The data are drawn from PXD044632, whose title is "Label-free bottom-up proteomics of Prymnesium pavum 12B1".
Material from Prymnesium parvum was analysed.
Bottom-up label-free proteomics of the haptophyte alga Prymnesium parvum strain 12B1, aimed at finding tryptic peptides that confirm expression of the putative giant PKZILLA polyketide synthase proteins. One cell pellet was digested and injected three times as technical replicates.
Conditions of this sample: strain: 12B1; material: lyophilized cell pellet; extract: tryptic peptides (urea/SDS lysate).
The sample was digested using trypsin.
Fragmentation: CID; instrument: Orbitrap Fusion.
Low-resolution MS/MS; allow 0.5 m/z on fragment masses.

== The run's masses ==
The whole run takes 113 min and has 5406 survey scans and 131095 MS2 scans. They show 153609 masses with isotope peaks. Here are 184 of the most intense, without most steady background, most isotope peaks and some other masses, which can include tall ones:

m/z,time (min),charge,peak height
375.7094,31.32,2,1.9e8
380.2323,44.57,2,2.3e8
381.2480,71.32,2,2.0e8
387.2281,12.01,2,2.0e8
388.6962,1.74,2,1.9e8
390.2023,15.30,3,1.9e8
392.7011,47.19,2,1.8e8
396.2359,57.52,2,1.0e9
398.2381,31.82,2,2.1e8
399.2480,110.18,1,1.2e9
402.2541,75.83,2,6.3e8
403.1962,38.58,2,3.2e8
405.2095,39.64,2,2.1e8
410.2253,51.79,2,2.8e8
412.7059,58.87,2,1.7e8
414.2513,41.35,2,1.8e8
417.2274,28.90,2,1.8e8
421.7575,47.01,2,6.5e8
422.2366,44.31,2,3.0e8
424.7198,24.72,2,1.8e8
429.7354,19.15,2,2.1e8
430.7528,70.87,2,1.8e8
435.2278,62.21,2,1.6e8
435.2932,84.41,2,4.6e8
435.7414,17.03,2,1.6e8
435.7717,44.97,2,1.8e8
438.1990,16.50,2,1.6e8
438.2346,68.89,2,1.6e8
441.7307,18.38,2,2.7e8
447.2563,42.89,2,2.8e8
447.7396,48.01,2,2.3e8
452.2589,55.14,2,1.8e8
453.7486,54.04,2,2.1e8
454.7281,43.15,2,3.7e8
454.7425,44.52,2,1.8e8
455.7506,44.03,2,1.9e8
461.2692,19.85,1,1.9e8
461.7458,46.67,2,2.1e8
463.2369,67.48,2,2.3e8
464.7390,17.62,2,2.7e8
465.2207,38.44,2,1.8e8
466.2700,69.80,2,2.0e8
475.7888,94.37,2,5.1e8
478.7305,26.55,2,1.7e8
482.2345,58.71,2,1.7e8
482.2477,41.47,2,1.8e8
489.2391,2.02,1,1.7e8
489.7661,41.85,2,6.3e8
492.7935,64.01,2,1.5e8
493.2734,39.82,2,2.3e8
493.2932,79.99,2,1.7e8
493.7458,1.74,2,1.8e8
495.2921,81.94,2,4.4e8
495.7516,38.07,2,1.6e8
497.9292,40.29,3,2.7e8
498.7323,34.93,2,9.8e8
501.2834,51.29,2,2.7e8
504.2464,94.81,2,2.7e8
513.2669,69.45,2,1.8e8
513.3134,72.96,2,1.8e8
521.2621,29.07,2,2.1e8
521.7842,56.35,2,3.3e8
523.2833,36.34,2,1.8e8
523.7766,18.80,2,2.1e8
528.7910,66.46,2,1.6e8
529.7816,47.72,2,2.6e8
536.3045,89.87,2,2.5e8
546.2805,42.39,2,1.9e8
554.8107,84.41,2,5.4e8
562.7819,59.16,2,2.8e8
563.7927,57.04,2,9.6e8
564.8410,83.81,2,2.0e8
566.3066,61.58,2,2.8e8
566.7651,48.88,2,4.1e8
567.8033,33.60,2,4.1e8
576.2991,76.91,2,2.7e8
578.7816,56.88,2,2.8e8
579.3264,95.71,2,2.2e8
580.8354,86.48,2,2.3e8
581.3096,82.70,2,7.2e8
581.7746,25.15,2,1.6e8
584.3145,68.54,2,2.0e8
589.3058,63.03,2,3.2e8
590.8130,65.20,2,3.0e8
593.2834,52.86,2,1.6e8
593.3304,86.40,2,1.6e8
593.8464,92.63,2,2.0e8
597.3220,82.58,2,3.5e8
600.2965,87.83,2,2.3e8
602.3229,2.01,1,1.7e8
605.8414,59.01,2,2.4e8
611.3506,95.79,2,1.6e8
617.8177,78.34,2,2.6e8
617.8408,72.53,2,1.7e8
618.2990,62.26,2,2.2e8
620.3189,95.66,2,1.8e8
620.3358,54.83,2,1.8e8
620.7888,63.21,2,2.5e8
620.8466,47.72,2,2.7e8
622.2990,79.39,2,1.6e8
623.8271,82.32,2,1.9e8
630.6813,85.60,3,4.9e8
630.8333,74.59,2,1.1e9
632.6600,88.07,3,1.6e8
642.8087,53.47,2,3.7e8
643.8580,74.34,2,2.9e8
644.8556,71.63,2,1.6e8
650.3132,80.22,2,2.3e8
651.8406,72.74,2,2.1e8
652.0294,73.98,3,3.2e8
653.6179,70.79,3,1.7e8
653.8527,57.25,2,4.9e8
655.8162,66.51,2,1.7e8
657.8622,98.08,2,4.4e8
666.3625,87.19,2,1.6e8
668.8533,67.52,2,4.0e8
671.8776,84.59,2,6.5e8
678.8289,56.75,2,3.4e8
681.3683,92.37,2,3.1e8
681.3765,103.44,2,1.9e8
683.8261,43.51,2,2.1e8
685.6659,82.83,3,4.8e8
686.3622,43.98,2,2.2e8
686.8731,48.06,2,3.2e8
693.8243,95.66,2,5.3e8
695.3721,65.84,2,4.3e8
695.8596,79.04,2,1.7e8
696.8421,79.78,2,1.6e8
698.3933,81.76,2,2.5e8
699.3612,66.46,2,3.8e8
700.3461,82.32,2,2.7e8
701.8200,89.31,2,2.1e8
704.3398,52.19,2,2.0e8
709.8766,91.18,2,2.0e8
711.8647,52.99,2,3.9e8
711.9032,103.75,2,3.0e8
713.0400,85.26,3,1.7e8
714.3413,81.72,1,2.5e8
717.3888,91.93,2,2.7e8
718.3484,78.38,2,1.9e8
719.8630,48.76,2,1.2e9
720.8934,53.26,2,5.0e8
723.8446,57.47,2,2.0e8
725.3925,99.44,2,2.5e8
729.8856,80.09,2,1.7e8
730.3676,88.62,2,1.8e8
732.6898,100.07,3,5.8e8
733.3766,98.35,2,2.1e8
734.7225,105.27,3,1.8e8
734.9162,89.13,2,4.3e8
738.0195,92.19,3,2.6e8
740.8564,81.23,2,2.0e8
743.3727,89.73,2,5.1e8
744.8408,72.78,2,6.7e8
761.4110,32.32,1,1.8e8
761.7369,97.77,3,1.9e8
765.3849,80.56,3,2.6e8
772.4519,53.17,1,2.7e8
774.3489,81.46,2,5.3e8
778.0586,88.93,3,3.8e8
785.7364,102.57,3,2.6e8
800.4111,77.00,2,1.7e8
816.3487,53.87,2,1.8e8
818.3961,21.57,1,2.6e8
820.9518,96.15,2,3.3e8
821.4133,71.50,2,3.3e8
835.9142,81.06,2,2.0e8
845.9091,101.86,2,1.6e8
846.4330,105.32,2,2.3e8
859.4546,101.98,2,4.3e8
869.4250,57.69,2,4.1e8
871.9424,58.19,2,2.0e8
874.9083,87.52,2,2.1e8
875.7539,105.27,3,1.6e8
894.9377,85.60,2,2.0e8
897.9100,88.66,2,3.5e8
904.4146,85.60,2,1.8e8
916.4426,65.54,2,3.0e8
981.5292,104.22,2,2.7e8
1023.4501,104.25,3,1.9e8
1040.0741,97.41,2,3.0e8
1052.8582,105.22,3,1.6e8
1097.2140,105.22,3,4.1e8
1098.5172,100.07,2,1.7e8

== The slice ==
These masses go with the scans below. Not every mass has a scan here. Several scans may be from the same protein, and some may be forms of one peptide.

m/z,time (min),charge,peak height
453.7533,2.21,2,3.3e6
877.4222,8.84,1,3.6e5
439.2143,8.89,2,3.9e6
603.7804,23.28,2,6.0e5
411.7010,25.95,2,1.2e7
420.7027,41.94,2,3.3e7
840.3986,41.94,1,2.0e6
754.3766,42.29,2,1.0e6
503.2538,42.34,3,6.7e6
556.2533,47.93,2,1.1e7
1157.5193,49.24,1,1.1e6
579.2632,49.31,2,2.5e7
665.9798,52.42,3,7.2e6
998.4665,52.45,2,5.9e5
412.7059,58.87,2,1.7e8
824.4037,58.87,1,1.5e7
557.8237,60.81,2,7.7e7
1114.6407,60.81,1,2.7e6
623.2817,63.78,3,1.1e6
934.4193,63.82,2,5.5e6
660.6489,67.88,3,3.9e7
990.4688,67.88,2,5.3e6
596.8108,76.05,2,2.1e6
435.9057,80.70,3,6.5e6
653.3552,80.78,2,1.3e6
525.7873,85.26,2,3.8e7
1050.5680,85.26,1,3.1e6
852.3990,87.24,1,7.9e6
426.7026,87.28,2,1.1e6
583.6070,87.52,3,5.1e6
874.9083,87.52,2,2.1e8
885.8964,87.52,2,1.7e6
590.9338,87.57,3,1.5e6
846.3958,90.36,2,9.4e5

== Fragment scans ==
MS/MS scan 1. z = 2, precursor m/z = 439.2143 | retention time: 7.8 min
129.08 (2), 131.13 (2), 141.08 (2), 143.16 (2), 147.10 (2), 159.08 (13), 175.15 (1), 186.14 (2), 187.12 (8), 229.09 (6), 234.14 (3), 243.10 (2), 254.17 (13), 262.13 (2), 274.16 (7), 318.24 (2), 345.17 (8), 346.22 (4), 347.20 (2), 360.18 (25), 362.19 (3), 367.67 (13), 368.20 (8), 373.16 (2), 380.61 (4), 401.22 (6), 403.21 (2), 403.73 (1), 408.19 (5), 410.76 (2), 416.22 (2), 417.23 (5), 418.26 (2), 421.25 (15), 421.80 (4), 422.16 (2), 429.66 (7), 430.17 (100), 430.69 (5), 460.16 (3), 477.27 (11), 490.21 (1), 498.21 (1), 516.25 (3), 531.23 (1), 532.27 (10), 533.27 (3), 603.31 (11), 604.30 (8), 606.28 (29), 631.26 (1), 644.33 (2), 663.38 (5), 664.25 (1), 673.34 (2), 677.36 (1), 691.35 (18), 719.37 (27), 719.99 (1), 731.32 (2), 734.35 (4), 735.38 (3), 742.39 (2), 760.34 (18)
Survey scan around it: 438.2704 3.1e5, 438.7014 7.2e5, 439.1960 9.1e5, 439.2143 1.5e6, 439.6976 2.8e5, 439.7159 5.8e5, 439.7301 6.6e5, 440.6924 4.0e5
Proposed sequence: GTLEDQSK, probability 0.99
From: Large ribosomal subunit protein eL24-related N-terminal domain-containing protein (AB1Y20_002716, A0AB34JCK1)
Fragment matches: 430.17 [p-H2O++] | 606.28 [y5] | 719.37 [y6] | 360.18 [y6++] | 254.17 [b3-H2O] | 159.08 [b2] | 477.27 [y4] | 345.17 [y3-NH3] | 401.22 [b4] | 460.16 [y4-NH3] | 362.19 [y3] | 234.14 [y2] | 516.25 [b5] | 131.13 [a2] | 410.76 [y7++]

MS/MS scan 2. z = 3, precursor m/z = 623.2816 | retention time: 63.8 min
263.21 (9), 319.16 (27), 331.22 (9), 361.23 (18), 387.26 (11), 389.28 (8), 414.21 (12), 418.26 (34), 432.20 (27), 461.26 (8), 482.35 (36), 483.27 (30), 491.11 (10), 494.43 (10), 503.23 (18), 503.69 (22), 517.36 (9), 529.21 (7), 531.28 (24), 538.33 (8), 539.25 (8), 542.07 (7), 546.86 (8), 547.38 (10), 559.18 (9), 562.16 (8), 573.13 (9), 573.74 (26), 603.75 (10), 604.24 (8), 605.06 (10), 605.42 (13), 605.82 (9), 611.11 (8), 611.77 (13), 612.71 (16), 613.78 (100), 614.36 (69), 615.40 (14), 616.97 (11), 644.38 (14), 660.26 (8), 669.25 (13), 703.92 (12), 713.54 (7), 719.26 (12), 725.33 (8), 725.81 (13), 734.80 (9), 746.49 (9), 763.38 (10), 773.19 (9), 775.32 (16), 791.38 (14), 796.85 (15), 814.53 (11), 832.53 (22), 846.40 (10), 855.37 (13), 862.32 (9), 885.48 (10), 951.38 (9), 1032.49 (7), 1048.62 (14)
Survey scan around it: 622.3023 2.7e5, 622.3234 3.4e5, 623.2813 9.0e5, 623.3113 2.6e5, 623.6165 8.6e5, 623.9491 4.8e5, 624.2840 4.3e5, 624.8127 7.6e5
Proposed sequence: GTVEC[Carbamidomethyl]DEASQM[Oxidation]LIVDGK, probability 0.99
From: Glyceraldehyde-3-phosphate dehydrogenase (AB1Y20_022089, A0AB34JHZ5)
Fragment matches: 418.26 [y4] | 319.16 [y3] | 531.28 [y5] | 503.69 [y9++] | 612.71 [b11++] | 775.32 [b14++] | 791.38 [y7] | 644.38 [y6] | 855.37 [y15++] | 725.81 [b13++] | 669.25 [b12++] | 387.26 [b4] | 603.75 [y11++ or b11-H2O++] | 862.32 [b8] | 660.26 [b12-H2O++] | 529.21 [b5-H2O]

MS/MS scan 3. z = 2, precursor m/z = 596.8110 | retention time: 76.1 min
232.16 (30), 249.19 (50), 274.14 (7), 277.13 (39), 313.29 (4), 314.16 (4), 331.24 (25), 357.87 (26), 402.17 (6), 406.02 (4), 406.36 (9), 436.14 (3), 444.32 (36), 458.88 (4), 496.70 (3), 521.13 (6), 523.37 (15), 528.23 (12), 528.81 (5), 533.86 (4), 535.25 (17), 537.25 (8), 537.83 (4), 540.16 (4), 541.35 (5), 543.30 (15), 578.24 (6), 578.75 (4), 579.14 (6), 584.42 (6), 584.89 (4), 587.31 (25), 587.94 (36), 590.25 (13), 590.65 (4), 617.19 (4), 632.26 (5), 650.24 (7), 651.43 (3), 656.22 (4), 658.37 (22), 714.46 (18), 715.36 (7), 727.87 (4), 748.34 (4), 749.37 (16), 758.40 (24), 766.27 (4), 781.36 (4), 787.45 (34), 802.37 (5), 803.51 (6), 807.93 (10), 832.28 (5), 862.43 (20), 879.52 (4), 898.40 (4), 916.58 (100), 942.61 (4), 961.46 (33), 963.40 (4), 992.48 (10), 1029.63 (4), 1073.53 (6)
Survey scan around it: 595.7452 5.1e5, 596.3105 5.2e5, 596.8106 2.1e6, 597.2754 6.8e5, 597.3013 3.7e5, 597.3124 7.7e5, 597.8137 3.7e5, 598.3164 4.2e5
Proposed sequence: YLEEDVLVGR, probability 0.99
From: Protein ENHANCED DISEASE RESISTANCE 2 C-terminal domain-containing protein (AB1Y20_010815, A0AB34IRU1)
Fragment matches: 916.58 [y8] | 249.19 [a2] | 277.13 [b2] | 587.94 [p-H2O++] | 444.32 [y4] | 787.45 [y7] | 961.46 [b8] | 232.16 [y2] | 331.24 [y3] | 658.37 [y6] | 862.43 [b7] | 535.25 [b4] | 749.37 [b6] | 543.30 [y5] | 406.36 [b3] | 650.24 [b5] | 632.26 [b5-H2O] | 314.16 [y3-NH3] | 313.29 [y3-H2O] | 1029.63 [y9] | 458.88 [y8++] | 898.40 [y8-H2O] | 651.43 [b5 isotope]

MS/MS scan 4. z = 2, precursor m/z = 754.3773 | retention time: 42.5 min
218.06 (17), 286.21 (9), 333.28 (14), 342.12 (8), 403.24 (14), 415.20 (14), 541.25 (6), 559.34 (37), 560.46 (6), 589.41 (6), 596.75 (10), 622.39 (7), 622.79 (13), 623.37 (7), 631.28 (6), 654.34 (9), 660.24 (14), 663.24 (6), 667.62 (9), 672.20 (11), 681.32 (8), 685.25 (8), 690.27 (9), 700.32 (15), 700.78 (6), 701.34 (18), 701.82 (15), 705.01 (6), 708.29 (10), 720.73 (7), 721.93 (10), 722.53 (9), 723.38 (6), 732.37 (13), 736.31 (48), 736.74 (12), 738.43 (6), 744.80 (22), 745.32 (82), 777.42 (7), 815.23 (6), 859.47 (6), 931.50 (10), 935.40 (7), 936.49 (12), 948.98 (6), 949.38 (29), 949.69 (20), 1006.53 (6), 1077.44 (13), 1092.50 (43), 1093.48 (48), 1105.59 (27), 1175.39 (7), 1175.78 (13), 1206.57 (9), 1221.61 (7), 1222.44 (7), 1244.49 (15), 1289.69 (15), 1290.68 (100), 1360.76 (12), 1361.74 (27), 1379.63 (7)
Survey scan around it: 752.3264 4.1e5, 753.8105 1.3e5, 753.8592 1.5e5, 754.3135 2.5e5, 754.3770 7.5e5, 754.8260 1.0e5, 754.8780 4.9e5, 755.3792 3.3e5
Proposed sequence: FVRPGQYTPEDAK, probability 0.99
From: Uncharacterized protein (AB1Y20_005443, A0AB34J4A7)
Fragment matches: 1290.68 [b11] | 745.32 [p-H2O++] | 559.34 [y5] | 949.38 [b8] | 1361.74 [b12] | 1105.59 [y10] | 218.06 [y2] | 660.24 [y6] | 403.24 [b3] | 333.28 [y3] | 1175.78 [b10] | 1360.76 [y12] | 931.50 [b8-H2O] | 685.25 [b6] | 622.39 [y11-H2O++] | 560.46 [y5 isotope] | 541.25 [y5-H2O] | 631.28 [y11++]

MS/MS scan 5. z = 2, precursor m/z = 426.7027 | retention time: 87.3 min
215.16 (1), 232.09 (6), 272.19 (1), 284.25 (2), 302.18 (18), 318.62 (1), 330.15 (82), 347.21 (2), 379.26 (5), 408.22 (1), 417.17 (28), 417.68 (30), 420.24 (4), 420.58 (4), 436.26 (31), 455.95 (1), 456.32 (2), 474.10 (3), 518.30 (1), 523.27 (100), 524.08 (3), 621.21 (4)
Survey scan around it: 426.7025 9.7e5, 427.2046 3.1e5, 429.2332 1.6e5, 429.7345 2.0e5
Proposed sequence: [Formyl]-MGISGFGR, probability 0.90
From: Glyceraldehyde-3-phosphate dehydrogenase (AB1Y20_022089, A0AB34JHZ5)
Fragment matches: 523.27 [y5] | 330.15 [b3] | 436.26 [y4] | 417.68 [p-H2O++] | 417.17 [b4] | 302.18 [a3] | 232.09 [y2] | 379.26 [y3] | 621.21 [b6] | 524.08 [y5 isotope] | 474.10 [b5] | 456.32 [b5-H2O]

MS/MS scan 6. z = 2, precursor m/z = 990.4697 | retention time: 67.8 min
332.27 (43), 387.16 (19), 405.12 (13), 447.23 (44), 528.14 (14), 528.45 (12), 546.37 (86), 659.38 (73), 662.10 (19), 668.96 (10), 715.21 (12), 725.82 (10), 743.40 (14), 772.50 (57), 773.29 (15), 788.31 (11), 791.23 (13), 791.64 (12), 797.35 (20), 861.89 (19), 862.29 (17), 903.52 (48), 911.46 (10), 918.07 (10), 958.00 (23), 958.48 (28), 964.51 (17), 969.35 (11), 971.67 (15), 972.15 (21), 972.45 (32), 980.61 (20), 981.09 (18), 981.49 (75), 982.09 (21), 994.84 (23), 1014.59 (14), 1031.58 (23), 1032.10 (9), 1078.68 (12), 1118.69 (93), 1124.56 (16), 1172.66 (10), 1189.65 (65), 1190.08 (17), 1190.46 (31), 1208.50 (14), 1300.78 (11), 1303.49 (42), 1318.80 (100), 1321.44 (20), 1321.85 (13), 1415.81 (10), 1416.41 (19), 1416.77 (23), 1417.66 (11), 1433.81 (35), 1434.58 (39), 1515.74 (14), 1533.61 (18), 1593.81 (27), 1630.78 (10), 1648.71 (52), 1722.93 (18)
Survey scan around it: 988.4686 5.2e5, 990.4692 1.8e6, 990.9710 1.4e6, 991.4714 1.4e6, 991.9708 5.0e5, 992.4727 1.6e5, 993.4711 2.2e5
Compared with scan 2, the neutral mass is about 112.10 Da heavier. The peaks in common include scan 2's b4 and b8. Moved by the same mass, divided by the ion's charge: scan 2's y7 to 903.52 (y8 here), y15++ to 911.46 (y16++ here).
Proposed sequence: GTVEC[Carbamidomethyl]DEASQMLIVDGKK, probability 0.99
From: Glyceraldehyde-3-phosphate dehydrogenase (AB1Y20_022089, A0AB34JHZ5)
Fragment matches: 1318.80 [y12] | 1118.69 [y10] | 546.37 [y5] | 981.49 [p-H2O++] | 659.38 [y6] | 1189.65 [y11] | 772.50 [y7] | 1648.71 [b15] | 903.52 [y8] | 447.23 [y4] | 332.27 [y3] | 1303.49 [b12-H2O] | 1434.58 [b13] | 1433.81 [y13] | 1593.81 [y14] | 1031.58 [y9] | 797.35 [y14++] | 1321.44 [b12] | 662.10 [b6] | 387.16 [b4] | 861.89 [y15++] | 1533.61 [b14] | 1722.93 [y15] | 862.29 [b8] | 1208.50 [b11] | 1014.59 [y9-NH3] | 1515.74 [b14-H2O] | 791.23 [b7] | 1300.78 [y12-H2O] | 1172.66 [y11-NH3] | 1415.81 [y13-H2O] | 1630.78 [b15-H2O] | 911.46 [y16++]

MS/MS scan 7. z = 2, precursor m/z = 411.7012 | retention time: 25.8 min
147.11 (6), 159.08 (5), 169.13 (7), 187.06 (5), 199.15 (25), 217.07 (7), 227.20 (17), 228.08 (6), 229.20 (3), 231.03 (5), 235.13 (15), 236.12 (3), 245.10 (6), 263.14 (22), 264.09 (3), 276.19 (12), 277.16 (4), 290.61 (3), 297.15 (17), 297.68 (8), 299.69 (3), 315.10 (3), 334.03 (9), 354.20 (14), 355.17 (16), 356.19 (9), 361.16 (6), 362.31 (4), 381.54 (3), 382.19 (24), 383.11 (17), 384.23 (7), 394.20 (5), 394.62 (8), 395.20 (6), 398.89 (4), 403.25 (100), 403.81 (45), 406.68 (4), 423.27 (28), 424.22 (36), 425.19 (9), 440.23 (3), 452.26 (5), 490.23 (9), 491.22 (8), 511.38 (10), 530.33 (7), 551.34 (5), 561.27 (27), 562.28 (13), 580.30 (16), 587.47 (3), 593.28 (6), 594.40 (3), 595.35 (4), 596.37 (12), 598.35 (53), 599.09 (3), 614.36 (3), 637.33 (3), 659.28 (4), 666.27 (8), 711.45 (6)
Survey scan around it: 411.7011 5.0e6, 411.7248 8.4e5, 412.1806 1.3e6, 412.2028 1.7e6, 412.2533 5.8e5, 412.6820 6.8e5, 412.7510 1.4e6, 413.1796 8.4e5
Proposed sequence: unknown

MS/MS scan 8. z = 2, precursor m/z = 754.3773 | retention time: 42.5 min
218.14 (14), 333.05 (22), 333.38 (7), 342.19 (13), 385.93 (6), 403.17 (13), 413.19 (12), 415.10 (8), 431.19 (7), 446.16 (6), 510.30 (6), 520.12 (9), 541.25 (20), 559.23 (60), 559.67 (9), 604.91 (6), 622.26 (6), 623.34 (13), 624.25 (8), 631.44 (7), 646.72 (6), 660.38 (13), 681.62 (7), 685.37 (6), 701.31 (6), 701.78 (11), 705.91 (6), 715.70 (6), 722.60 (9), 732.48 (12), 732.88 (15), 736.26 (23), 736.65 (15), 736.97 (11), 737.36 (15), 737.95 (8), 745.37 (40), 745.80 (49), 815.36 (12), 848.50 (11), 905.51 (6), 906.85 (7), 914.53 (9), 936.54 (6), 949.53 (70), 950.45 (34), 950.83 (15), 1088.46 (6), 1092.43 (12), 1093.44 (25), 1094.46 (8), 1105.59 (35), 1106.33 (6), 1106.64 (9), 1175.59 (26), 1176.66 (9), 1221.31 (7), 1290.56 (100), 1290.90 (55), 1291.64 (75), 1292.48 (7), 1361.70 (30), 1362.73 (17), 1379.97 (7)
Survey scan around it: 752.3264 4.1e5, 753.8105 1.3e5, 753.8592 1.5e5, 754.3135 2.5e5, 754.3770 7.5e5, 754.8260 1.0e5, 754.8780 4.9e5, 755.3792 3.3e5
The same precursor as scan 4 and at about the same time. Recurring here: that scan's b11, b12, y2, y3, y5, y6, y10 and y11++.
Proposed sequence: FVRPGQYTPEDAK, probability 0.99
From: Uncharacterized protein (AB1Y20_005443, A0AB34J4A7)
Fragment matches: 1290.56 [b11] | 949.53 [b8] | 559.23 [y5] | 745.80 [p-H2O++] | 1105.59 [y10] | 950.45 [b8 isotope] | 1361.70 [b12] | 1175.59 [b10] | 333.05 [y3] | 541.25 [y5-H2O] | 1362.73 [b12 isotope] | 218.14 [y2] | 403.17 [b3] | 660.38 [y6] | 848.50 [b7] | 1176.66 [b10 isotope] | 631.44 [y11++] | 1088.46 [y10-NH3] | 685.37 [b6]

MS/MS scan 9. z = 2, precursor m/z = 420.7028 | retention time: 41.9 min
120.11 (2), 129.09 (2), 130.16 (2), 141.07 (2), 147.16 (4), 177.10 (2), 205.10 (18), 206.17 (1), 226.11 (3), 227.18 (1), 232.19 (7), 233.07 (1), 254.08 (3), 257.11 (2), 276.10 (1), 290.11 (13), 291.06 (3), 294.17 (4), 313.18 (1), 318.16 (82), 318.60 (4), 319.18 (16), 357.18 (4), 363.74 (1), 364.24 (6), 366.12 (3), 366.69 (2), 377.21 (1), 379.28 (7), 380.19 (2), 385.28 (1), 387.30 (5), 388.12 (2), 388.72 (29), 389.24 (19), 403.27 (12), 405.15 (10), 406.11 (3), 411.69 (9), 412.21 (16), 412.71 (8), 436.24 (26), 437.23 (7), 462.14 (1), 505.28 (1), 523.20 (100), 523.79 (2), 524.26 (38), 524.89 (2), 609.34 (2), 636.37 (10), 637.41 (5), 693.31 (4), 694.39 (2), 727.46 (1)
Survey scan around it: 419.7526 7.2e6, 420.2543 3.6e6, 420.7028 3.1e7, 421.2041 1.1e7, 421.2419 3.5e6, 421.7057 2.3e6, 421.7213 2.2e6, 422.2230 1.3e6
Relative to scan 5, the neutral mass is about 12.00 Da lighter. Shared peaks include that scan's y2, y3, y4 and y5. Moved by the same mass: that scan's b3 to 318.16, b4 to 405.15, b6 to 609.34.
Proposed sequence: M[Oxidation]GISGFGR, probability 0.99
From: Glyceraldehyde-3-phosphate dehydrogenase (AB1Y20_022089, A0AB34JHZ5)
Fragment matches: 523.20 [y5] | 318.16 [b3] | 436.24 [y4] | 205.10 [b2] | 290.11 [a3] | 405.15 [b4] | 636.37 [y6] | 411.69 [p-H2O++] | 437.23 [y4 isotope] | 232.19 [y2] | 379.28 [y3] | 387.30 [b4-H2O] | 637.41 [y6 isotope] | 693.31 [y7] | 406.11 [b4 isotope] | 609.34 [b6] | 380.19 [y3 isotope] | 388.12 [b4-H2O isotope] | 694.39 [y7 isotope]

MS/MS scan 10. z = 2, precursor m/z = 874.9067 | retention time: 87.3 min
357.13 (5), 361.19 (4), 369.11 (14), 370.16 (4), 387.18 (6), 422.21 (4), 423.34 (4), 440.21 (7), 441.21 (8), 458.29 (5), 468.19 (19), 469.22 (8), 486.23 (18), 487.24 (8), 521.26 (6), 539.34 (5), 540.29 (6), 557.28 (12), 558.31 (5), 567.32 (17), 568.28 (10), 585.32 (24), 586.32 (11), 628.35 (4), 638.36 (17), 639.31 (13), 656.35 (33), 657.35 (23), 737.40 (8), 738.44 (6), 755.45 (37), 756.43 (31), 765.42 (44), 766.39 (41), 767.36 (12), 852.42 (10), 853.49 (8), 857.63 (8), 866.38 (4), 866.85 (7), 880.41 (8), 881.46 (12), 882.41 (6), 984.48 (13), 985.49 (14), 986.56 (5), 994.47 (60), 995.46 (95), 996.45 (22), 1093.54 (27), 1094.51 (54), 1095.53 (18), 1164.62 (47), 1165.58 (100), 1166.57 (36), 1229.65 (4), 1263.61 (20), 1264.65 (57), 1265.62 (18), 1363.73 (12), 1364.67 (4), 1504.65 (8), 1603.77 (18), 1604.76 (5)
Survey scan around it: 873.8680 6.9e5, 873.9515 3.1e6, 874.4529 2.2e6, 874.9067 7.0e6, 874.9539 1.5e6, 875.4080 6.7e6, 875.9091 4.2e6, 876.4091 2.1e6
Proposed sequence: EGAEVVAVNDPFC[Carbamidomethyl]DVK, probability 0.99
From: Glyceraldehyde-3-phosphate dehydrogenase (AB1Y20_022089, A0AB34JHZ5)
Fragment matches: 994.47 [y8] | 1164.62 [y10] | 765.42 [y6] | 755.45 [b8] | 656.35 [b7] | 1093.54 [y9] | 585.32 [b6] | 1263.61 [y11] | 468.19 [b5-H2O] | 486.23 [b5] | 567.32 [b6-H2O] | 638.36 [b7-H2O] | 369.11 [b4-H2O] | 984.48 [b10] | 557.28 [a6] | 586.32 [b6 isotope] | 852.42 [b9-NH3] | 737.40 [b8-H2O] | 880.41 [y7] | 487.24 [b5 isotope] | 521.26 [y4] | 387.18 [b4] | 458.29 [a5] | 361.19 [y3] | 628.35 [a7]

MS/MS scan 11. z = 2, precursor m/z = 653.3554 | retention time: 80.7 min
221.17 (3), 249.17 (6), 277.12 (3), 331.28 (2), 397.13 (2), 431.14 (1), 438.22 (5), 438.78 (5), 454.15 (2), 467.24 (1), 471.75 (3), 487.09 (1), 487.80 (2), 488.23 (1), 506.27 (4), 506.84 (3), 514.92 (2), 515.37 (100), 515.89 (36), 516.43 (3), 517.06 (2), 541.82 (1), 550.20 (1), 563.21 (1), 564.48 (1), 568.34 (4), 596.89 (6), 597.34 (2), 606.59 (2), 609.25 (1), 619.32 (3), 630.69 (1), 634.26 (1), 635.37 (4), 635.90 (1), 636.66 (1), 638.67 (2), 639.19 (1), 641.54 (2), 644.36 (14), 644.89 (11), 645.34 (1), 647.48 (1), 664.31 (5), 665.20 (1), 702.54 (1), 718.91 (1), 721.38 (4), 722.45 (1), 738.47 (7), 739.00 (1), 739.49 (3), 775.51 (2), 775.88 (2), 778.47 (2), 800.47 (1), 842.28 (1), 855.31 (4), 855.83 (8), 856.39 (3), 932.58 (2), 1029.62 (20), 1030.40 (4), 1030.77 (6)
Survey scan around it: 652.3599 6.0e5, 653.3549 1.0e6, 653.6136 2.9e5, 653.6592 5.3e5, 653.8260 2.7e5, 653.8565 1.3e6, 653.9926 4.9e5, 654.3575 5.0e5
Proposed sequence: IYPGHGIFFVR, probability 0.99
From: Large ribosomal subunit protein eL24-related N-terminal domain-containing protein (AB1Y20_002716, A0AB34JCK1)
Fragment matches: 515.37 [y9++] | 1029.62 [y9] | 644.36 [p-H2O++] | 249.17 [a2] | 596.89 [y10++] | 438.22 [y7++] | 277.12 [b2]

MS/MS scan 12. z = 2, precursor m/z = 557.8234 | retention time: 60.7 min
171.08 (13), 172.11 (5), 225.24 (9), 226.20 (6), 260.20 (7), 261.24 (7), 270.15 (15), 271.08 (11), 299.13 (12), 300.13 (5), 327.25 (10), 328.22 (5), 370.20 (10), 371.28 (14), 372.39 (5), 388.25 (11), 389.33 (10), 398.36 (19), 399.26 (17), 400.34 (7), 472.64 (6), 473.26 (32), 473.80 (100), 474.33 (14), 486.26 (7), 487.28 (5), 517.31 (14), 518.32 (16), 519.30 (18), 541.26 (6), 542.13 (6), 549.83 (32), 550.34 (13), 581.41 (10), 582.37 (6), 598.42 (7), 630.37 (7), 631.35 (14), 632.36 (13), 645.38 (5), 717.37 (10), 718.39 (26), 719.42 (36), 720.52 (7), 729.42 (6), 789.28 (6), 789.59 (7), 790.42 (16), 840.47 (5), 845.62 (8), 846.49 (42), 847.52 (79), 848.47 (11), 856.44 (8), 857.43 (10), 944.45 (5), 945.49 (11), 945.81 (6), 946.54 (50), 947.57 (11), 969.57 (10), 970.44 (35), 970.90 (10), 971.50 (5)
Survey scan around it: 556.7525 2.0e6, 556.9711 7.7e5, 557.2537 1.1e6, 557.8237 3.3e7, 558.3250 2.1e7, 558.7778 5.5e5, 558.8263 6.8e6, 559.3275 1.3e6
Proposed sequence: AVVGASLEQIK, probability 0.90
From: Large ribosomal subunit protein eL24-related N-terminal domain-containing protein (AB1Y20_002716, A0AB34JCK1)
Fragment matches: 473.26 [y9++] | 398.36 [b5] | 270.15 [b3] | 371.28 [y3-NH3] | 517.31 [y4] | 171.08 [b2] | 299.13 [a4] | 388.25 [y3] | 370.20 [y3-H2O or a5] | 327.25 [b4] | 717.37 [y6] | 845.62 [y8] | 260.20 [y2] | 630.37 [y5] | 598.42 [b7] | 944.45 [y9] | 372.39 [y3-NH3 isotope]

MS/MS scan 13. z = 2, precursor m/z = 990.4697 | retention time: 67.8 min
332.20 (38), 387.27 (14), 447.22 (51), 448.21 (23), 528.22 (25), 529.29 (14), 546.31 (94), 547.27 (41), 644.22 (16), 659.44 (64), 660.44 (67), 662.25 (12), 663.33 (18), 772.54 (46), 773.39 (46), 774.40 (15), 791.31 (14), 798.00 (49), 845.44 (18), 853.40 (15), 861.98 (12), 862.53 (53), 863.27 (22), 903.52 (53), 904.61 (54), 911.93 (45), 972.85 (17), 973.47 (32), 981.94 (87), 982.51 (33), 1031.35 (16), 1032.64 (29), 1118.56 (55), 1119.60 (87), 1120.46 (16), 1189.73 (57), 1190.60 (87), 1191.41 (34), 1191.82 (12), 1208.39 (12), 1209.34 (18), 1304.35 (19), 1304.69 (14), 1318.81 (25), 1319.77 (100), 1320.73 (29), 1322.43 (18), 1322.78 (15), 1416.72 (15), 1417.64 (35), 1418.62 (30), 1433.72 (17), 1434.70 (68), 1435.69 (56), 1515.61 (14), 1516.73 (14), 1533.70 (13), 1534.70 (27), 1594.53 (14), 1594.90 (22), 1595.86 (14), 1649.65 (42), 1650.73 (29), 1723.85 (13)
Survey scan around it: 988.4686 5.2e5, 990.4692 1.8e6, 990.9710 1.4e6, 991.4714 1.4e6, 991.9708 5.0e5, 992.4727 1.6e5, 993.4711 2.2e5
The same precursor as scan 6 and at about the same time. The peaks in common include scan 6's y7, y8, y10, y11, y12, y13, y15++ and y16++.
Proposed sequence: GTVEC[Carbamidomethyl]DEASQMLIVDGKK, probability 0.99
From: Glyceraldehyde-3-phosphate dehydrogenase (AB1Y20_022089, A0AB34JHZ5)
Fragment matches: 546.31 [y5] | 1434.70 [b13] | 659.44 [y6] | 1189.73 [y11] | 1435.69 [b13 isotope] | 1118.56 [y10] | 903.52 [y8] | 447.22 [y4] | 773.39 [b7-H2O] | 772.54 [y7] | 911.93 [y16++] | 332.20 [y3] | 1417.64 [b13-NH3] | 1418.62 [b13-NH3 isotope] | 1318.81 [y12] | 1433.72 [y13] | 644.22 [b6-H2O] | 1416.72 [y13-NH3 or b13-H2O] | 774.40 [b7-H2O isotope] | 387.27 [b4] | 1516.73 [b14-NH3] | 791.31 [b7] | 1533.70 [b14] | 662.25 [b6] | 861.98 [y15++] | 1208.39 [b11]

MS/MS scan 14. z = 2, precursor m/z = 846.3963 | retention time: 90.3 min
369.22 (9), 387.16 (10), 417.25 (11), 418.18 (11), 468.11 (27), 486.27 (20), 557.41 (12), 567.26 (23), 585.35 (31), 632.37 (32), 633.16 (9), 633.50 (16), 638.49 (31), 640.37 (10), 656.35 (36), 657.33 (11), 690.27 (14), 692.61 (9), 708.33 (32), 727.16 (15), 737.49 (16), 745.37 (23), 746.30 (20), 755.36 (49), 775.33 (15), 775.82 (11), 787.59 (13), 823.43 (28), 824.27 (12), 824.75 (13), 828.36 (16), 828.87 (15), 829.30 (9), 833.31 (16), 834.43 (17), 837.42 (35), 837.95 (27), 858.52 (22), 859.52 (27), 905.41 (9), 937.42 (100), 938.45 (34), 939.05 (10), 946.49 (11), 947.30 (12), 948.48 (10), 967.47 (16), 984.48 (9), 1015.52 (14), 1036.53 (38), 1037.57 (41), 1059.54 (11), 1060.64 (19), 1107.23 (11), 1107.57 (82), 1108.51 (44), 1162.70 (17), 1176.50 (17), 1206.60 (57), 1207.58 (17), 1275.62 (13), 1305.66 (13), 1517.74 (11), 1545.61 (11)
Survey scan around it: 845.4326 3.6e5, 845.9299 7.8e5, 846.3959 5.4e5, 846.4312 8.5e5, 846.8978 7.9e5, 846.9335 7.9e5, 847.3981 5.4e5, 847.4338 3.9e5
Compared with scan 10, this peptide measures about 57.02 Da lighter. The peaks in common include that scan's b4, b5, b6, b7, b8 and b10. Shifted by that mass: that scan's y6 to 708.33, y7 to 823.43, y8 to 937.42, y9 to 1036.53, y10 to 1107.57.
Proposed sequence: EGAEVVAVNDPFCDVK, probability 0.99
From: Glyceraldehyde-3-phosphate dehydrogenase (AB1Y20_022089, A0AB34JHZ5)
Fragment matches: 937.42 [y8] | 1107.57 [y10] | 1206.60 [y11] | 755.36 [b8] | 1108.51 [y10 isotope] | 1036.53 [y9] | 656.35 [b7] | 837.42 [p-H2O++] | 938.45 [y8 isotope] | 708.33 [y6] | 585.35 [b6] | 823.43 [y7] | 567.26 [b6-H2O] | 486.27 [b5] | 1207.58 [y11 isotope] | 737.49 [b8-H2O] | 967.47 [b10-NH3] | 1305.66 [y12] | 824.27 [y7 isotope] | 557.41 [a6] | 657.33 [b7 isotope] | 1517.74 [a15] | 387.16 [b4] | 984.48 [b10] | 369.22 [b4-H2O]

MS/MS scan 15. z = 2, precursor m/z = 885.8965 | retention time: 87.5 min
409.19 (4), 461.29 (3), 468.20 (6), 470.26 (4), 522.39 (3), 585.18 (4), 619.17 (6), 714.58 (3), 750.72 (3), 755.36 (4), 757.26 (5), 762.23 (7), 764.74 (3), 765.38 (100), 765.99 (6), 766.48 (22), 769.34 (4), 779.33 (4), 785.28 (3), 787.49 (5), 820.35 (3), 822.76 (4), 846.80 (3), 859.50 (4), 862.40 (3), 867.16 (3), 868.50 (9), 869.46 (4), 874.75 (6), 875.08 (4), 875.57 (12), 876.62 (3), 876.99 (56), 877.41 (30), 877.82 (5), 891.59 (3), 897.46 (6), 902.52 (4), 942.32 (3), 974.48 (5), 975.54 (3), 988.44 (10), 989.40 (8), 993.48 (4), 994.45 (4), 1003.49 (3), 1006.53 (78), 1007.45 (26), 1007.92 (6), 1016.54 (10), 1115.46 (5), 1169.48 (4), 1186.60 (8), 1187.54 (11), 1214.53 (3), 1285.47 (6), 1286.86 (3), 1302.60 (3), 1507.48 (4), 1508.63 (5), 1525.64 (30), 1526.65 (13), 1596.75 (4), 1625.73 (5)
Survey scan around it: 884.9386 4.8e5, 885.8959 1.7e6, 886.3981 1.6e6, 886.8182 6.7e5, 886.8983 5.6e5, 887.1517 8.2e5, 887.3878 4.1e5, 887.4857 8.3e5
Against scan 10, the neutral mass is about 21.98 Da heavier. The peaks in common include scan 10's b8 and y6. Moved by the same mass: that scan's b10 to 1006.53, y7 to 902.52, y8 to 1016.54, y9 to 1115.46, y10 to 1186.60.
Proposed sequence: EGAEVVAVNDPFC[Carbamidomethyl]DVK and a sodium ion in place of a proton (+21.982 Da), position not fixed by the fragments, probability 0.90
From: Glyceraldehyde-3-phosphate dehydrogenase (AB1Y20_022089, A0AB34JHZ5)
Fragment matches: 765.38 [y6] | 1006.53 [b10] | 876.99 [p-H2O++] | 1525.64 [b14] | 1007.45 [b10 isotope] | 1526.65 [b14 isotope] | 1016.54 [y8] | 988.44 [b10-H2O] | 1186.60 [y10] | 468.20 [b5-H2O] | 1508.63 [b14-NH3] | 1115.46 [y9] | 1596.75 [a15] | 1169.48 [y10-NH3] | 755.36 [b8] | 869.46 [b9] | 902.52 [y7]

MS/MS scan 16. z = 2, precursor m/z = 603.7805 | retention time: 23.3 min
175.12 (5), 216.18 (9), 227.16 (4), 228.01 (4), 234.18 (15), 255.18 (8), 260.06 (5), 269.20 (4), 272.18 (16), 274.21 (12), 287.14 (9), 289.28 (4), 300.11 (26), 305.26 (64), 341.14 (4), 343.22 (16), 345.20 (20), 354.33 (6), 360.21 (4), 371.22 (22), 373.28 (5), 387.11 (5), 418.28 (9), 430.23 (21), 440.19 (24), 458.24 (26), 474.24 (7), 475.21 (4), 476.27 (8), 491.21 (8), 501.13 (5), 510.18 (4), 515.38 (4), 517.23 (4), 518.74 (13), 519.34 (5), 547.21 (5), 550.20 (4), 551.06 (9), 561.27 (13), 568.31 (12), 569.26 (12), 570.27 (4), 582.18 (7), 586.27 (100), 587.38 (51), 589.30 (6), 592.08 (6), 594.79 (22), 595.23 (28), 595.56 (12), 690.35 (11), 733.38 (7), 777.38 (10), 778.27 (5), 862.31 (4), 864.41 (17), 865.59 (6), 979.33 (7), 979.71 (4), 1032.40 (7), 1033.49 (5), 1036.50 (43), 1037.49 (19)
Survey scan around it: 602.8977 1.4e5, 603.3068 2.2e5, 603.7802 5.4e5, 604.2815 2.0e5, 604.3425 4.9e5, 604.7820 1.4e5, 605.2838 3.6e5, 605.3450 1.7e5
Proposed sequence: AVGDSSTDEAVR, probability 0.99
From: Cytochrome b561 domain-containing protein (AB1Y20_022210, A0AB34JHQ5)
Fragment matches: 1036.50 [y10] | 594.79 [p-H2O++] | 430.23 [b5] | 345.20 [y3] | 1037.49 [y10 isotope] | 864.41 [y8] | 343.22 [b4] | 518.74 [y10++] | 568.31 [y11++] | 274.21 [y2] | 690.35 [y6] | 777.38 [y7] | 474.24 [y4] | 1032.40 [b11] | 733.38 [b8] | 589.30 [y5] | 865.59 [y8 isotope] | 1033.49 [b11 isotope] | 175.12 [y1] | 778.27 [y7 isotope] | 862.31 [b9] | 228.01 [b3] | 517.23 [b6]

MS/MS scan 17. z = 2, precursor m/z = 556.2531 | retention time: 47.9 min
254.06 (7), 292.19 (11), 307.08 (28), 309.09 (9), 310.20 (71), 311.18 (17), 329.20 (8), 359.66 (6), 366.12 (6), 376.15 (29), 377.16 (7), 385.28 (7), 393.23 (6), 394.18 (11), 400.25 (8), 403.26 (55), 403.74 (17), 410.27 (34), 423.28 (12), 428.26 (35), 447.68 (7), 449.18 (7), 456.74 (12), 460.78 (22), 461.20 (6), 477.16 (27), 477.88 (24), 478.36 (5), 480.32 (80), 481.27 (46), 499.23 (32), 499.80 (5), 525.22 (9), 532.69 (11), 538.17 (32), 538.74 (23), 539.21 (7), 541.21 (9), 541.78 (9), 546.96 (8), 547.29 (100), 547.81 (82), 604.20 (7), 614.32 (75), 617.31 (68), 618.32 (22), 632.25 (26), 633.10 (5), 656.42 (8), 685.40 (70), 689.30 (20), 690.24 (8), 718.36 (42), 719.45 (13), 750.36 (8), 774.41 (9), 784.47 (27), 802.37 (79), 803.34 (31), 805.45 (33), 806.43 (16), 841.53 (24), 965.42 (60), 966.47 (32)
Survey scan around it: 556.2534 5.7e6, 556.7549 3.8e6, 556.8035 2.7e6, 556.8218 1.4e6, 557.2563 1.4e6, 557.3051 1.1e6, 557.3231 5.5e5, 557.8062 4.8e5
Proposed sequence: [Formyl]-YDSTHGIYK, probability 0.90
From: Glyceraldehyde-3-phosphate dehydrogenase (AB1Y20_022089, A0AB34JHZ5)
Fragment matches: 547.29 [p-H2O++] | 480.32 [y4] | 802.37 [b7] | 310.20 [y2] | 617.31 [y5] | 965.42 [b8] | 403.26 [y7++] | 718.36 [y6] | 805.45 [y7] | 966.47 [b8 isotope] | 803.34 [b7 isotope] | 376.15 [b3-H2O] | 307.08 [b2] | 477.16 [b4-H2O] | 632.25 [b5] | 460.78 [y8++] | 618.32 [y5 isotope] | 689.30 [b6] | 806.43 [y7 isotope] | 719.45 [y6 isotope] | 423.28 [y3] | 292.19 [y2-H2O] | 394.18 [b3] | 309.09 [y5++] | 774.41 [a7] | 690.24 [b6 isotope] | 604.20 [a5] | 366.12 [a3] | 359.66 [y6++] | 633.10 [b5 isotope]

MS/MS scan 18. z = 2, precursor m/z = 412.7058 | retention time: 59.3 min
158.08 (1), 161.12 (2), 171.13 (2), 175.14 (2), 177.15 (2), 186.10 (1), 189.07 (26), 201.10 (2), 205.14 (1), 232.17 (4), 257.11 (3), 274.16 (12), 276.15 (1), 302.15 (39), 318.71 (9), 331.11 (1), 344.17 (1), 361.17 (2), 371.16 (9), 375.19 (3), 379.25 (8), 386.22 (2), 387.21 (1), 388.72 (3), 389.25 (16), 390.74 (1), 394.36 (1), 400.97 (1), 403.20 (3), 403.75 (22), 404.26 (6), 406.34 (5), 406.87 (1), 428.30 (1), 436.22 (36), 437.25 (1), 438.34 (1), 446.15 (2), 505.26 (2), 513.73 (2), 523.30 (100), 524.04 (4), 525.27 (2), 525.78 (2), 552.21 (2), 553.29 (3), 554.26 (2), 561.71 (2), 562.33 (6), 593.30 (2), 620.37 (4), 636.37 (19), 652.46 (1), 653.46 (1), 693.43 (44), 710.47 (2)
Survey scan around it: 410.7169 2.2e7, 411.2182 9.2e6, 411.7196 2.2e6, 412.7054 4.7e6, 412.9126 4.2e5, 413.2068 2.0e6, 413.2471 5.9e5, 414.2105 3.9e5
Against scan 9, the neutral mass is about 15.99 Da lighter. Shared peaks include scan 9's y2, y3, y4, y5, y6 and y7. Shifted by that mass: that scan's b2 to 189.07, b3 to 302.15, b4 to 389.25, b6 to 593.30.
Proposed sequence: MGISGFGR, probability 0.99
From: Glyceraldehyde-3-phosphate dehydrogenase (AB1Y20_022089, A0AB34JHZ5)
Fragment matches: 523.30 [y5] | 693.43 [y7] | 302.15 [b3] | 436.22 [y4] | 189.07 [b2] | 403.75 [p-H2O++] | 636.37 [y6] | 389.25 [b4] | 274.16 [a3] | 371.16 [b4-H2O] | 318.71 [y6++] | 379.25 [y3] | 232.17 [y2] | 446.15 [b5] | 161.12 [a2] | 593.30 [b6] | 437.25 [y4 isotope]

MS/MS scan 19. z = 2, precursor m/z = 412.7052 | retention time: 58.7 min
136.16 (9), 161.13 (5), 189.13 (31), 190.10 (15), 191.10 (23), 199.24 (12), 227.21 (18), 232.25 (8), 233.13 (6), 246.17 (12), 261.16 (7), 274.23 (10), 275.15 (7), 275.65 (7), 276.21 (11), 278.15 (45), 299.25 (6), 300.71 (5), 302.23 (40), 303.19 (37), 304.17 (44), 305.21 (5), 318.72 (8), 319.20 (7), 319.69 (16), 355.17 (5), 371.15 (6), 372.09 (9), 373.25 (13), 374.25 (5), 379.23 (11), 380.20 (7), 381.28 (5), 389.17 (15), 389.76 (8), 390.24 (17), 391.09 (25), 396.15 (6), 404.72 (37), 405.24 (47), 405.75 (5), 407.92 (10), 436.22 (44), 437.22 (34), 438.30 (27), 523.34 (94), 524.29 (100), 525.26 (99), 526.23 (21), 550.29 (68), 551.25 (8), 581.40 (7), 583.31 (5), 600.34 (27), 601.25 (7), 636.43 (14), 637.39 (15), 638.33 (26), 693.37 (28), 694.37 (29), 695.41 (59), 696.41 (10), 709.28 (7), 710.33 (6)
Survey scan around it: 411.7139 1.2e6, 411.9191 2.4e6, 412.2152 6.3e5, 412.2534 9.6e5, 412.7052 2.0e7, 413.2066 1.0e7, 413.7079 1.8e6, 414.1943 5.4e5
The same precursor as scan 18. Recurring here: that scan's b4, y2, y3, y4, y5, y6, y6++ and y7.
Proposed sequence: MGISGFGR, probability 0.99
From: Glyceraldehyde-3-phosphate dehydrogenase (AB1Y20_022089, A0AB34JHZ5)
Fragment matches: 523.34 [y5] | 436.22 [y4] | 302.23 [b3] | 189.13 [b2] | 693.37 [y7] | 389.17 [b4] | 636.43 [y6] | 379.23 [y3] | 274.23 [a3] | 318.72 [y6++] | 232.25 [y2] | 371.15 [b4-H2O] | 161.13 [a2]

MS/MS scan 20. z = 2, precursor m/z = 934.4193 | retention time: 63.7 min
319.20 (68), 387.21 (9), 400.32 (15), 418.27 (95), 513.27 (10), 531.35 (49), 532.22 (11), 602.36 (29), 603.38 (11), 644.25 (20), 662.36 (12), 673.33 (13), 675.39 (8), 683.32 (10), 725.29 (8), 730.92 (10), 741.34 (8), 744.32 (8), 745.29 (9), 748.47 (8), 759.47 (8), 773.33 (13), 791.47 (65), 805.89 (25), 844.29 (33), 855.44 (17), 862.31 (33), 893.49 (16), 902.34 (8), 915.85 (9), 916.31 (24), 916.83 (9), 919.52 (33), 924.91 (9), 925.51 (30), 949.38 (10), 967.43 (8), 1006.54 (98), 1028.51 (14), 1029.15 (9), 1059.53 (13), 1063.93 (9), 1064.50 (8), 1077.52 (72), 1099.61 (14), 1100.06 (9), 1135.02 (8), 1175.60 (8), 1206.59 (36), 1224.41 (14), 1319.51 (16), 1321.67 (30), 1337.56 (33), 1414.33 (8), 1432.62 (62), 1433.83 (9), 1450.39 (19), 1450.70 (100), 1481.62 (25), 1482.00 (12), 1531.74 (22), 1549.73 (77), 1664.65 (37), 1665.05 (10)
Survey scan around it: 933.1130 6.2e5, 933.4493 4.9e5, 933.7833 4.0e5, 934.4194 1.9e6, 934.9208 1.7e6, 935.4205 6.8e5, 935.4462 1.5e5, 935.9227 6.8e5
Same neutral mass as scan 2, in a different charge state and at about the same time. The peaks in common include scan 2's b4, b8, y3, y4, y5, y7 and y15++.
Proposed sequence: GTVEC[Carbamidomethyl]DEASQM[Oxidation]LIVDGK, probability 0.99
From: Glyceraldehyde-3-phosphate dehydrogenase (AB1Y20_022089, A0AB34JHZ5)
Fragment matches: 1450.70 [b13] | 1006.54 [y9] | 418.27 [y4] | 1549.73 [b14] | 1077.52 [y10] | 319.20 [y3] | 791.47 [y7] | 1432.62 [b13-H2O] | 531.35 [y5] | 1664.65 [b15] | 1206.59 [y11] | 919.52 [y8] | 1337.56 [b12] | 844.29 [b8-H2O] | 862.31 [b8] | 1321.67 [y12] | 925.51 [p-H2O++] | 805.89 [y14++] | 1481.62 [y13] | 1531.74 [b14-H2O] | 644.25 [b6-H2O] | 855.44 [y15++] | 1319.51 [b12-H2O] | 400.32 [y4-H2O] | 1224.41 [b11] | 1059.53 [y10-H2O or b10-H2O] | 773.33 [b7-H2O] | 662.36 [b6] | 532.22 [y5 isotope] | 513.27 [y5-H2O] | 949.38 [b9] | 387.21 [b4] | 741.34 [y13++]

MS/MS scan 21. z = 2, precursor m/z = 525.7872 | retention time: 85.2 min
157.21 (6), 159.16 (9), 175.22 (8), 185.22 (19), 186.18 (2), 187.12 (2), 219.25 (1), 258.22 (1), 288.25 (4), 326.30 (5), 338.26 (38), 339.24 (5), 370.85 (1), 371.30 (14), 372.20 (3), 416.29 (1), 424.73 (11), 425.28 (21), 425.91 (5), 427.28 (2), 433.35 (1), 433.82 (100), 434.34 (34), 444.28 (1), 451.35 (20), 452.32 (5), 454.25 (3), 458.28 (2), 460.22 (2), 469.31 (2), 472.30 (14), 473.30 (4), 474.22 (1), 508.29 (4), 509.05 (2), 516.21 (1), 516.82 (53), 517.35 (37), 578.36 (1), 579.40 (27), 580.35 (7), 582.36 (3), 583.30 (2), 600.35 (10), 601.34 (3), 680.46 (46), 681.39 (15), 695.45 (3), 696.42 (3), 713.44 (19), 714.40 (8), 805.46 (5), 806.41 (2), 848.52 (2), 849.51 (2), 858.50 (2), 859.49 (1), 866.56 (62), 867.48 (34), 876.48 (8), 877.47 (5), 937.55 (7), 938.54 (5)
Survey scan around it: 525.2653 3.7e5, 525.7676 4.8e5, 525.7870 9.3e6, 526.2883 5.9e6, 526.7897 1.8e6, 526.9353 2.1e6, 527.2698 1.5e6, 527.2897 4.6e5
Proposed sequence: LAWTQLYR, probability 0.99
From: Large ribosomal subunit protein eL24-related N-terminal domain-containing protein (AB1Y20_002716, A0AB34JCK1)
Fragment matches: 433.82 [y6++] | 866.56 [y6] | 516.82 [p-H2O++] | 680.46 [y5] | 338.26 [y2] | 867.48 [y6 isotope] | 579.40 [y4] | 451.35 [y3] | 713.44 [b6] | 185.22 [b2] | 681.39 [y5 isotope] | 371.30 [b3] | 472.30 [b4] | 424.73 [y6-H2O++] | 600.35 [b5] | 159.16 [W immonium] | 876.48 [b7] | 714.40 [b6 isotope] | 175.22 [y1] | 937.55 [y7] | 580.35 [y4 isotope] | 877.47 [b7 isotope] | 452.32 [y3 isotope] | 938.54 [y7 isotope] | 473.30 [b4 isotope] | 601.34 [b5 isotope] | 696.42 [b6-NH3] | 372.20 [b3 isotope] | 454.25 [b4-H2O] | 695.45 [b6-H2O] | 582.36 [b5-H2O]

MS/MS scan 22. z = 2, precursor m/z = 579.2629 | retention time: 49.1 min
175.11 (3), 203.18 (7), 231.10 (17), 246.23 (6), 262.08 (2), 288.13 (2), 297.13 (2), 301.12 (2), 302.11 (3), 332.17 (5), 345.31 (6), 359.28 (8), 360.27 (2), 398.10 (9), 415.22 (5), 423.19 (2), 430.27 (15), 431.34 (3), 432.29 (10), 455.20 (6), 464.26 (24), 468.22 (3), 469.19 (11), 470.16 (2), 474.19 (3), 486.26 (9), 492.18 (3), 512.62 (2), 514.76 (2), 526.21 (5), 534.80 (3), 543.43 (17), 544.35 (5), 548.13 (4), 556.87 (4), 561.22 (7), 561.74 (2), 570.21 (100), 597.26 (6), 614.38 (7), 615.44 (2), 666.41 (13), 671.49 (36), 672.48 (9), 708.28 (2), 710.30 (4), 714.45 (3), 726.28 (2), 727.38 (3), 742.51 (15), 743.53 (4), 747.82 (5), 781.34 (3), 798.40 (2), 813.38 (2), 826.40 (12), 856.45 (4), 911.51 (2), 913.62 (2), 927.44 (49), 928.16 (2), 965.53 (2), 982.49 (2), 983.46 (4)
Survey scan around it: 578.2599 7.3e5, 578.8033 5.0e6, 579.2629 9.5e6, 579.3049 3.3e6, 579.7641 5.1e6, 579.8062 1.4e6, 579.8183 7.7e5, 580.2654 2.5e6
Proposed sequence: TETC[Carbamidomethyl]SFSGLR, probability 0.99
From: Large ribosomal subunit protein eL24-related N-terminal domain-containing protein (AB1Y20_002716, A0AB34JCK1)
Fragment matches: 570.21 [p-H2O++] | 927.44 [y8] | 464.26 [y8++ or a4] | 231.10 [b2] | 666.41 [y6] | 826.40 [y7] | 432.29 [y4] | 561.22 [b5-H2O] | 203.18 [a2] | 345.31 [y3] | 415.22 [y4-NH3] | 332.17 [b3] | 983.46 [b9] | 492.18 [b4] | 175.11 [y1] | 474.19 [b4-H2O] | 726.28 [b6] | 813.38 [b7] | 708.28 [b6-H2O] | 288.13 [y2]

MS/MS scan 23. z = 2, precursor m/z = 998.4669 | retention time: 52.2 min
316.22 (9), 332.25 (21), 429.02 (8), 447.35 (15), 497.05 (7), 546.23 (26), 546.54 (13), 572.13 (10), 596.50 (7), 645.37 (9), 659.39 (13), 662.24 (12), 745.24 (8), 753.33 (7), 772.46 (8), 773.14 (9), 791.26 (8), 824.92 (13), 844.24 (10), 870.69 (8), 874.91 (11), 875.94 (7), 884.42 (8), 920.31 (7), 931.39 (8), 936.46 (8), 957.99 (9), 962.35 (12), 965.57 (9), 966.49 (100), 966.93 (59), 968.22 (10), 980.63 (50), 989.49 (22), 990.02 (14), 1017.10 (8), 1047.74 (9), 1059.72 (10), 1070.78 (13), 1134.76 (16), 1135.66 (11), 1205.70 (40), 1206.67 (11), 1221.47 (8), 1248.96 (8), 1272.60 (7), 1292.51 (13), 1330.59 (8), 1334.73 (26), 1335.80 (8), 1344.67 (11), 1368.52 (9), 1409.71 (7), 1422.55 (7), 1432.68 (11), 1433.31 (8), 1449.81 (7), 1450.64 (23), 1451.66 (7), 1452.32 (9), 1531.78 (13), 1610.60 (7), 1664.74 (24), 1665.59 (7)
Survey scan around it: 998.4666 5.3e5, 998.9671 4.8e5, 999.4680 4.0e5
Compared with scan 6, this peptide measures about 15.99 Da heavier. The peaks in common include that scan's b6, b7, y3, y4, y5, y6 and y7. Shifted by that mass: scan 6's b13 to 1450.64, b15 to 1664.74, y9 to 1047.74, y10 to 1134.76, y11 to 1205.70.
Proposed sequence: GTVEC[Carbamidomethyl]DEASQM[Oxidation]LIVDGKK, probability 0.99
From: Glyceraldehyde-3-phosphate dehydrogenase (AB1Y20_022089, A0AB34JHZ5)
Fragment matches: 1205.70 [y11] | 546.23 [y5] | 1334.73 [y12] | 1664.74 [b15] | 1450.64 [b13] | 989.49 [p-H2O++] | 332.25 [y3] | 1134.76 [y10] | 447.35 [y4] | 1531.78 [b14-H2O] | 659.39 [y6] | 662.24 [b6] | 1135.66 [y10 isotope] | 1206.67 [y11 isotope] | 1432.68 [y13-NH3 or b13-H2O] | 844.24 [b8-H2O] | 1047.74 [y9] | 931.39 [b9-H2O] | 772.46 [y7] | 791.26 [b7] | 1335.80 [y12 isotope] | 1449.81 [y13] | 1665.59 [b15 isotope] | 1422.55 [a13] | 1451.66 [b13 isotope]

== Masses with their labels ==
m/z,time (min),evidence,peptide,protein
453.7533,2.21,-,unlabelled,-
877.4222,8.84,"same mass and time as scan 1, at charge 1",GTLEDQSK,Large ribosomal subunit protein eL24-related N-terminal domain-containing protein (A0AB34JCK1)
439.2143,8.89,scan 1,GTLEDQSK,Large ribosomal subunit protein eL24-related N-terminal domain-containing protein (A0AB34JCK1)
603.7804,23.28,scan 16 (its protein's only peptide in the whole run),AVGDSSTDEAVR,Cytochrome b561 domain-containing protein (A0AB34JHQ5) (rests on one peptide)
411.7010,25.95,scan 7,unlabelled,-
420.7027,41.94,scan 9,M[Oxidation]GISGFGR,Glyceraldehyde-3-phosphate dehydrogenase (A0AB34JHZ5)
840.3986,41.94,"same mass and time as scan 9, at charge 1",M[Oxidation]GISGFGR,Glyceraldehyde-3-phosphate dehydrogenase (A0AB34JHZ5)
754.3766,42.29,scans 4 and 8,FVRPGQYTPEDAK,Uncharacterized protein (A0AB34J4A7)
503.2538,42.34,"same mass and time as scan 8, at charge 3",FVRPGQYTPEDAK,Uncharacterized protein (A0AB34J4A7)
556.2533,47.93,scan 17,[Formyl]-YDSTHGIYK,Glyceraldehyde-3-phosphate dehydrogenase (A0AB34JHZ5)
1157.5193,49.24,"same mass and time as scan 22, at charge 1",TETC[Carbamidomethyl]SFSGLR,Large ribosomal subunit protein eL24-related N-terminal domain-containing protein (A0AB34JCK1)
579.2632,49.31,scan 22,TETC[Carbamidomethyl]SFSGLR,Large ribosomal subunit protein eL24-related N-terminal domain-containing protein (A0AB34JCK1)
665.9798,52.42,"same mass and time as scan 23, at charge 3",GTVEC[Carbamidomethyl]DEASQM[Oxidation]LIVDGKK,Glyceraldehyde-3-phosphate dehydrogenase (A0AB34JHZ5)
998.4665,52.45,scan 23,GTVEC[Carbamidomethyl]DEASQM[Oxidation]LIVDGKK,Glyceraldehyde-3-phosphate dehydrogenase (A0AB34JHZ5)
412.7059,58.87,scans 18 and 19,MGISGFGR,Glyceraldehyde-3-phosphate dehydrogenase (A0AB34JHZ5)
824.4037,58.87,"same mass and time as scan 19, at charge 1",MGISGFGR,Glyceraldehyde-3-phosphate dehydrogenase (A0AB34JHZ5)
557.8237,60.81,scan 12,AVVGASLEQIK,Large ribosomal subunit protein eL24-related N-terminal domain-containing protein (A0AB34JCK1)
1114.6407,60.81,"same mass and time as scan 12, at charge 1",AVVGASLEQIK,Large ribosomal subunit protein eL24-related N-terminal domain-containing protein (A0AB34JCK1)
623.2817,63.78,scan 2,GTVEC[Carbamidomethyl]DEASQM[Oxidation]LIVDGK,Glyceraldehyde-3-phosphate dehydrogenase (A0AB34JHZ5)
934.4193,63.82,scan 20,GTVEC[Carbamidomethyl]DEASQM[Oxidation]LIVDGK,Glyceraldehyde-3-phosphate dehydrogenase (A0AB34JHZ5)
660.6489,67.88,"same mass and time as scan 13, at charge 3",GTVEC[Carbamidomethyl]DEASQMLIVDGKK,Glyceraldehyde-3-phosphate dehydrogenase (A0AB34JHZ5)
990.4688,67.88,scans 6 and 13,GTVEC[Carbamidomethyl]DEASQMLIVDGKK,Glyceraldehyde-3-phosphate dehydrogenase (A0AB34JHZ5)
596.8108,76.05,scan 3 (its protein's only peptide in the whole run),YLEEDVLVGR,Protein ENHANCED DISEASE RESISTANCE 2 C-terminal domain-containing protein (A0AB34IRU1) (rests on one peptide)
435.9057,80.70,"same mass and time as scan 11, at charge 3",IYPGHGIFFVR,Large ribosomal subunit protein eL24-related N-terminal domain-containing protein (A0AB34JCK1)
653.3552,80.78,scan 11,IYPGHGIFFVR,Large ribosomal subunit protein eL24-related N-terminal domain-containing protein (A0AB34JCK1)
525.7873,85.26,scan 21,LAWTQLYR,Large ribosomal subunit protein eL24-related N-terminal domain-containing protein (A0AB34JCK1)
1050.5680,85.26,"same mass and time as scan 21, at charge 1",LAWTQLYR,Large ribosomal subunit protein eL24-related N-terminal domain-containing protein (A0AB34JCK1)
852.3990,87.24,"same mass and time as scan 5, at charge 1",[Formyl]-MGISGFGR,Glyceraldehyde-3-phosphate dehydrogenase (A0AB34JHZ5)
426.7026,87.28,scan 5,[Formyl]-MGISGFGR,Glyceraldehyde-3-phosphate dehydrogenase (A0AB34JHZ5)
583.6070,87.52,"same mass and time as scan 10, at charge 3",EGAEVVAVNDPFC[Carbamidomethyl]DVK,Glyceraldehyde-3-phosphate dehydrogenase (A0AB34JHZ5)
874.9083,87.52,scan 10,EGAEVVAVNDPFC[Carbamidomethyl]DVK,Glyceraldehyde-3-phosphate dehydrogenase (A0AB34JHZ5)
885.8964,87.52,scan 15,EGAEVVAVNDPFC[Carbamidomethyl]DVK with a sodium ion in place of a proton (+21.982 Da) (unlocalised),Glyceraldehyde-3-phosphate dehydrogenase (A0AB34JHZ5)
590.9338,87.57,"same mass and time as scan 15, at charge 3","EGAEVVAVNDPFC[Carbamidomethyl]DVK, carrying a sodium ion in place of a proton (+21.982 Da) at an undetermined site",Glyceraldehyde-3-phosphate dehydrogenase (A0AB34JHZ5)
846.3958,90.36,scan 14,EGAEVVAVNDPFCDVK,Glyceraldehyde-3-phosphate dehydrogenase (A0AB34JHZ5)

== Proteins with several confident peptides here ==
- Scans 1, 11, 12, 21 and 22: 5 peptides of Large ribosomal subunit protein eL24-related N-terminal domain-containing protein (AB1Y20_002716, A0AB34JCK1). These scans cover residues 5-25, 51-58, 64-71 and 84-94 of its 161 residues.
- Scans 2, 5, 6, 9, 10, 13, 14, 15, 17, 18, 19, 20 and 23: 5 peptides of Glyceraldehyde-3-phosphate dehydrogenase (AB1Y20_022089, A0AB34JHZ5). These scans cover residues 4-11, 24-39 and 47-73 of its 337 residues.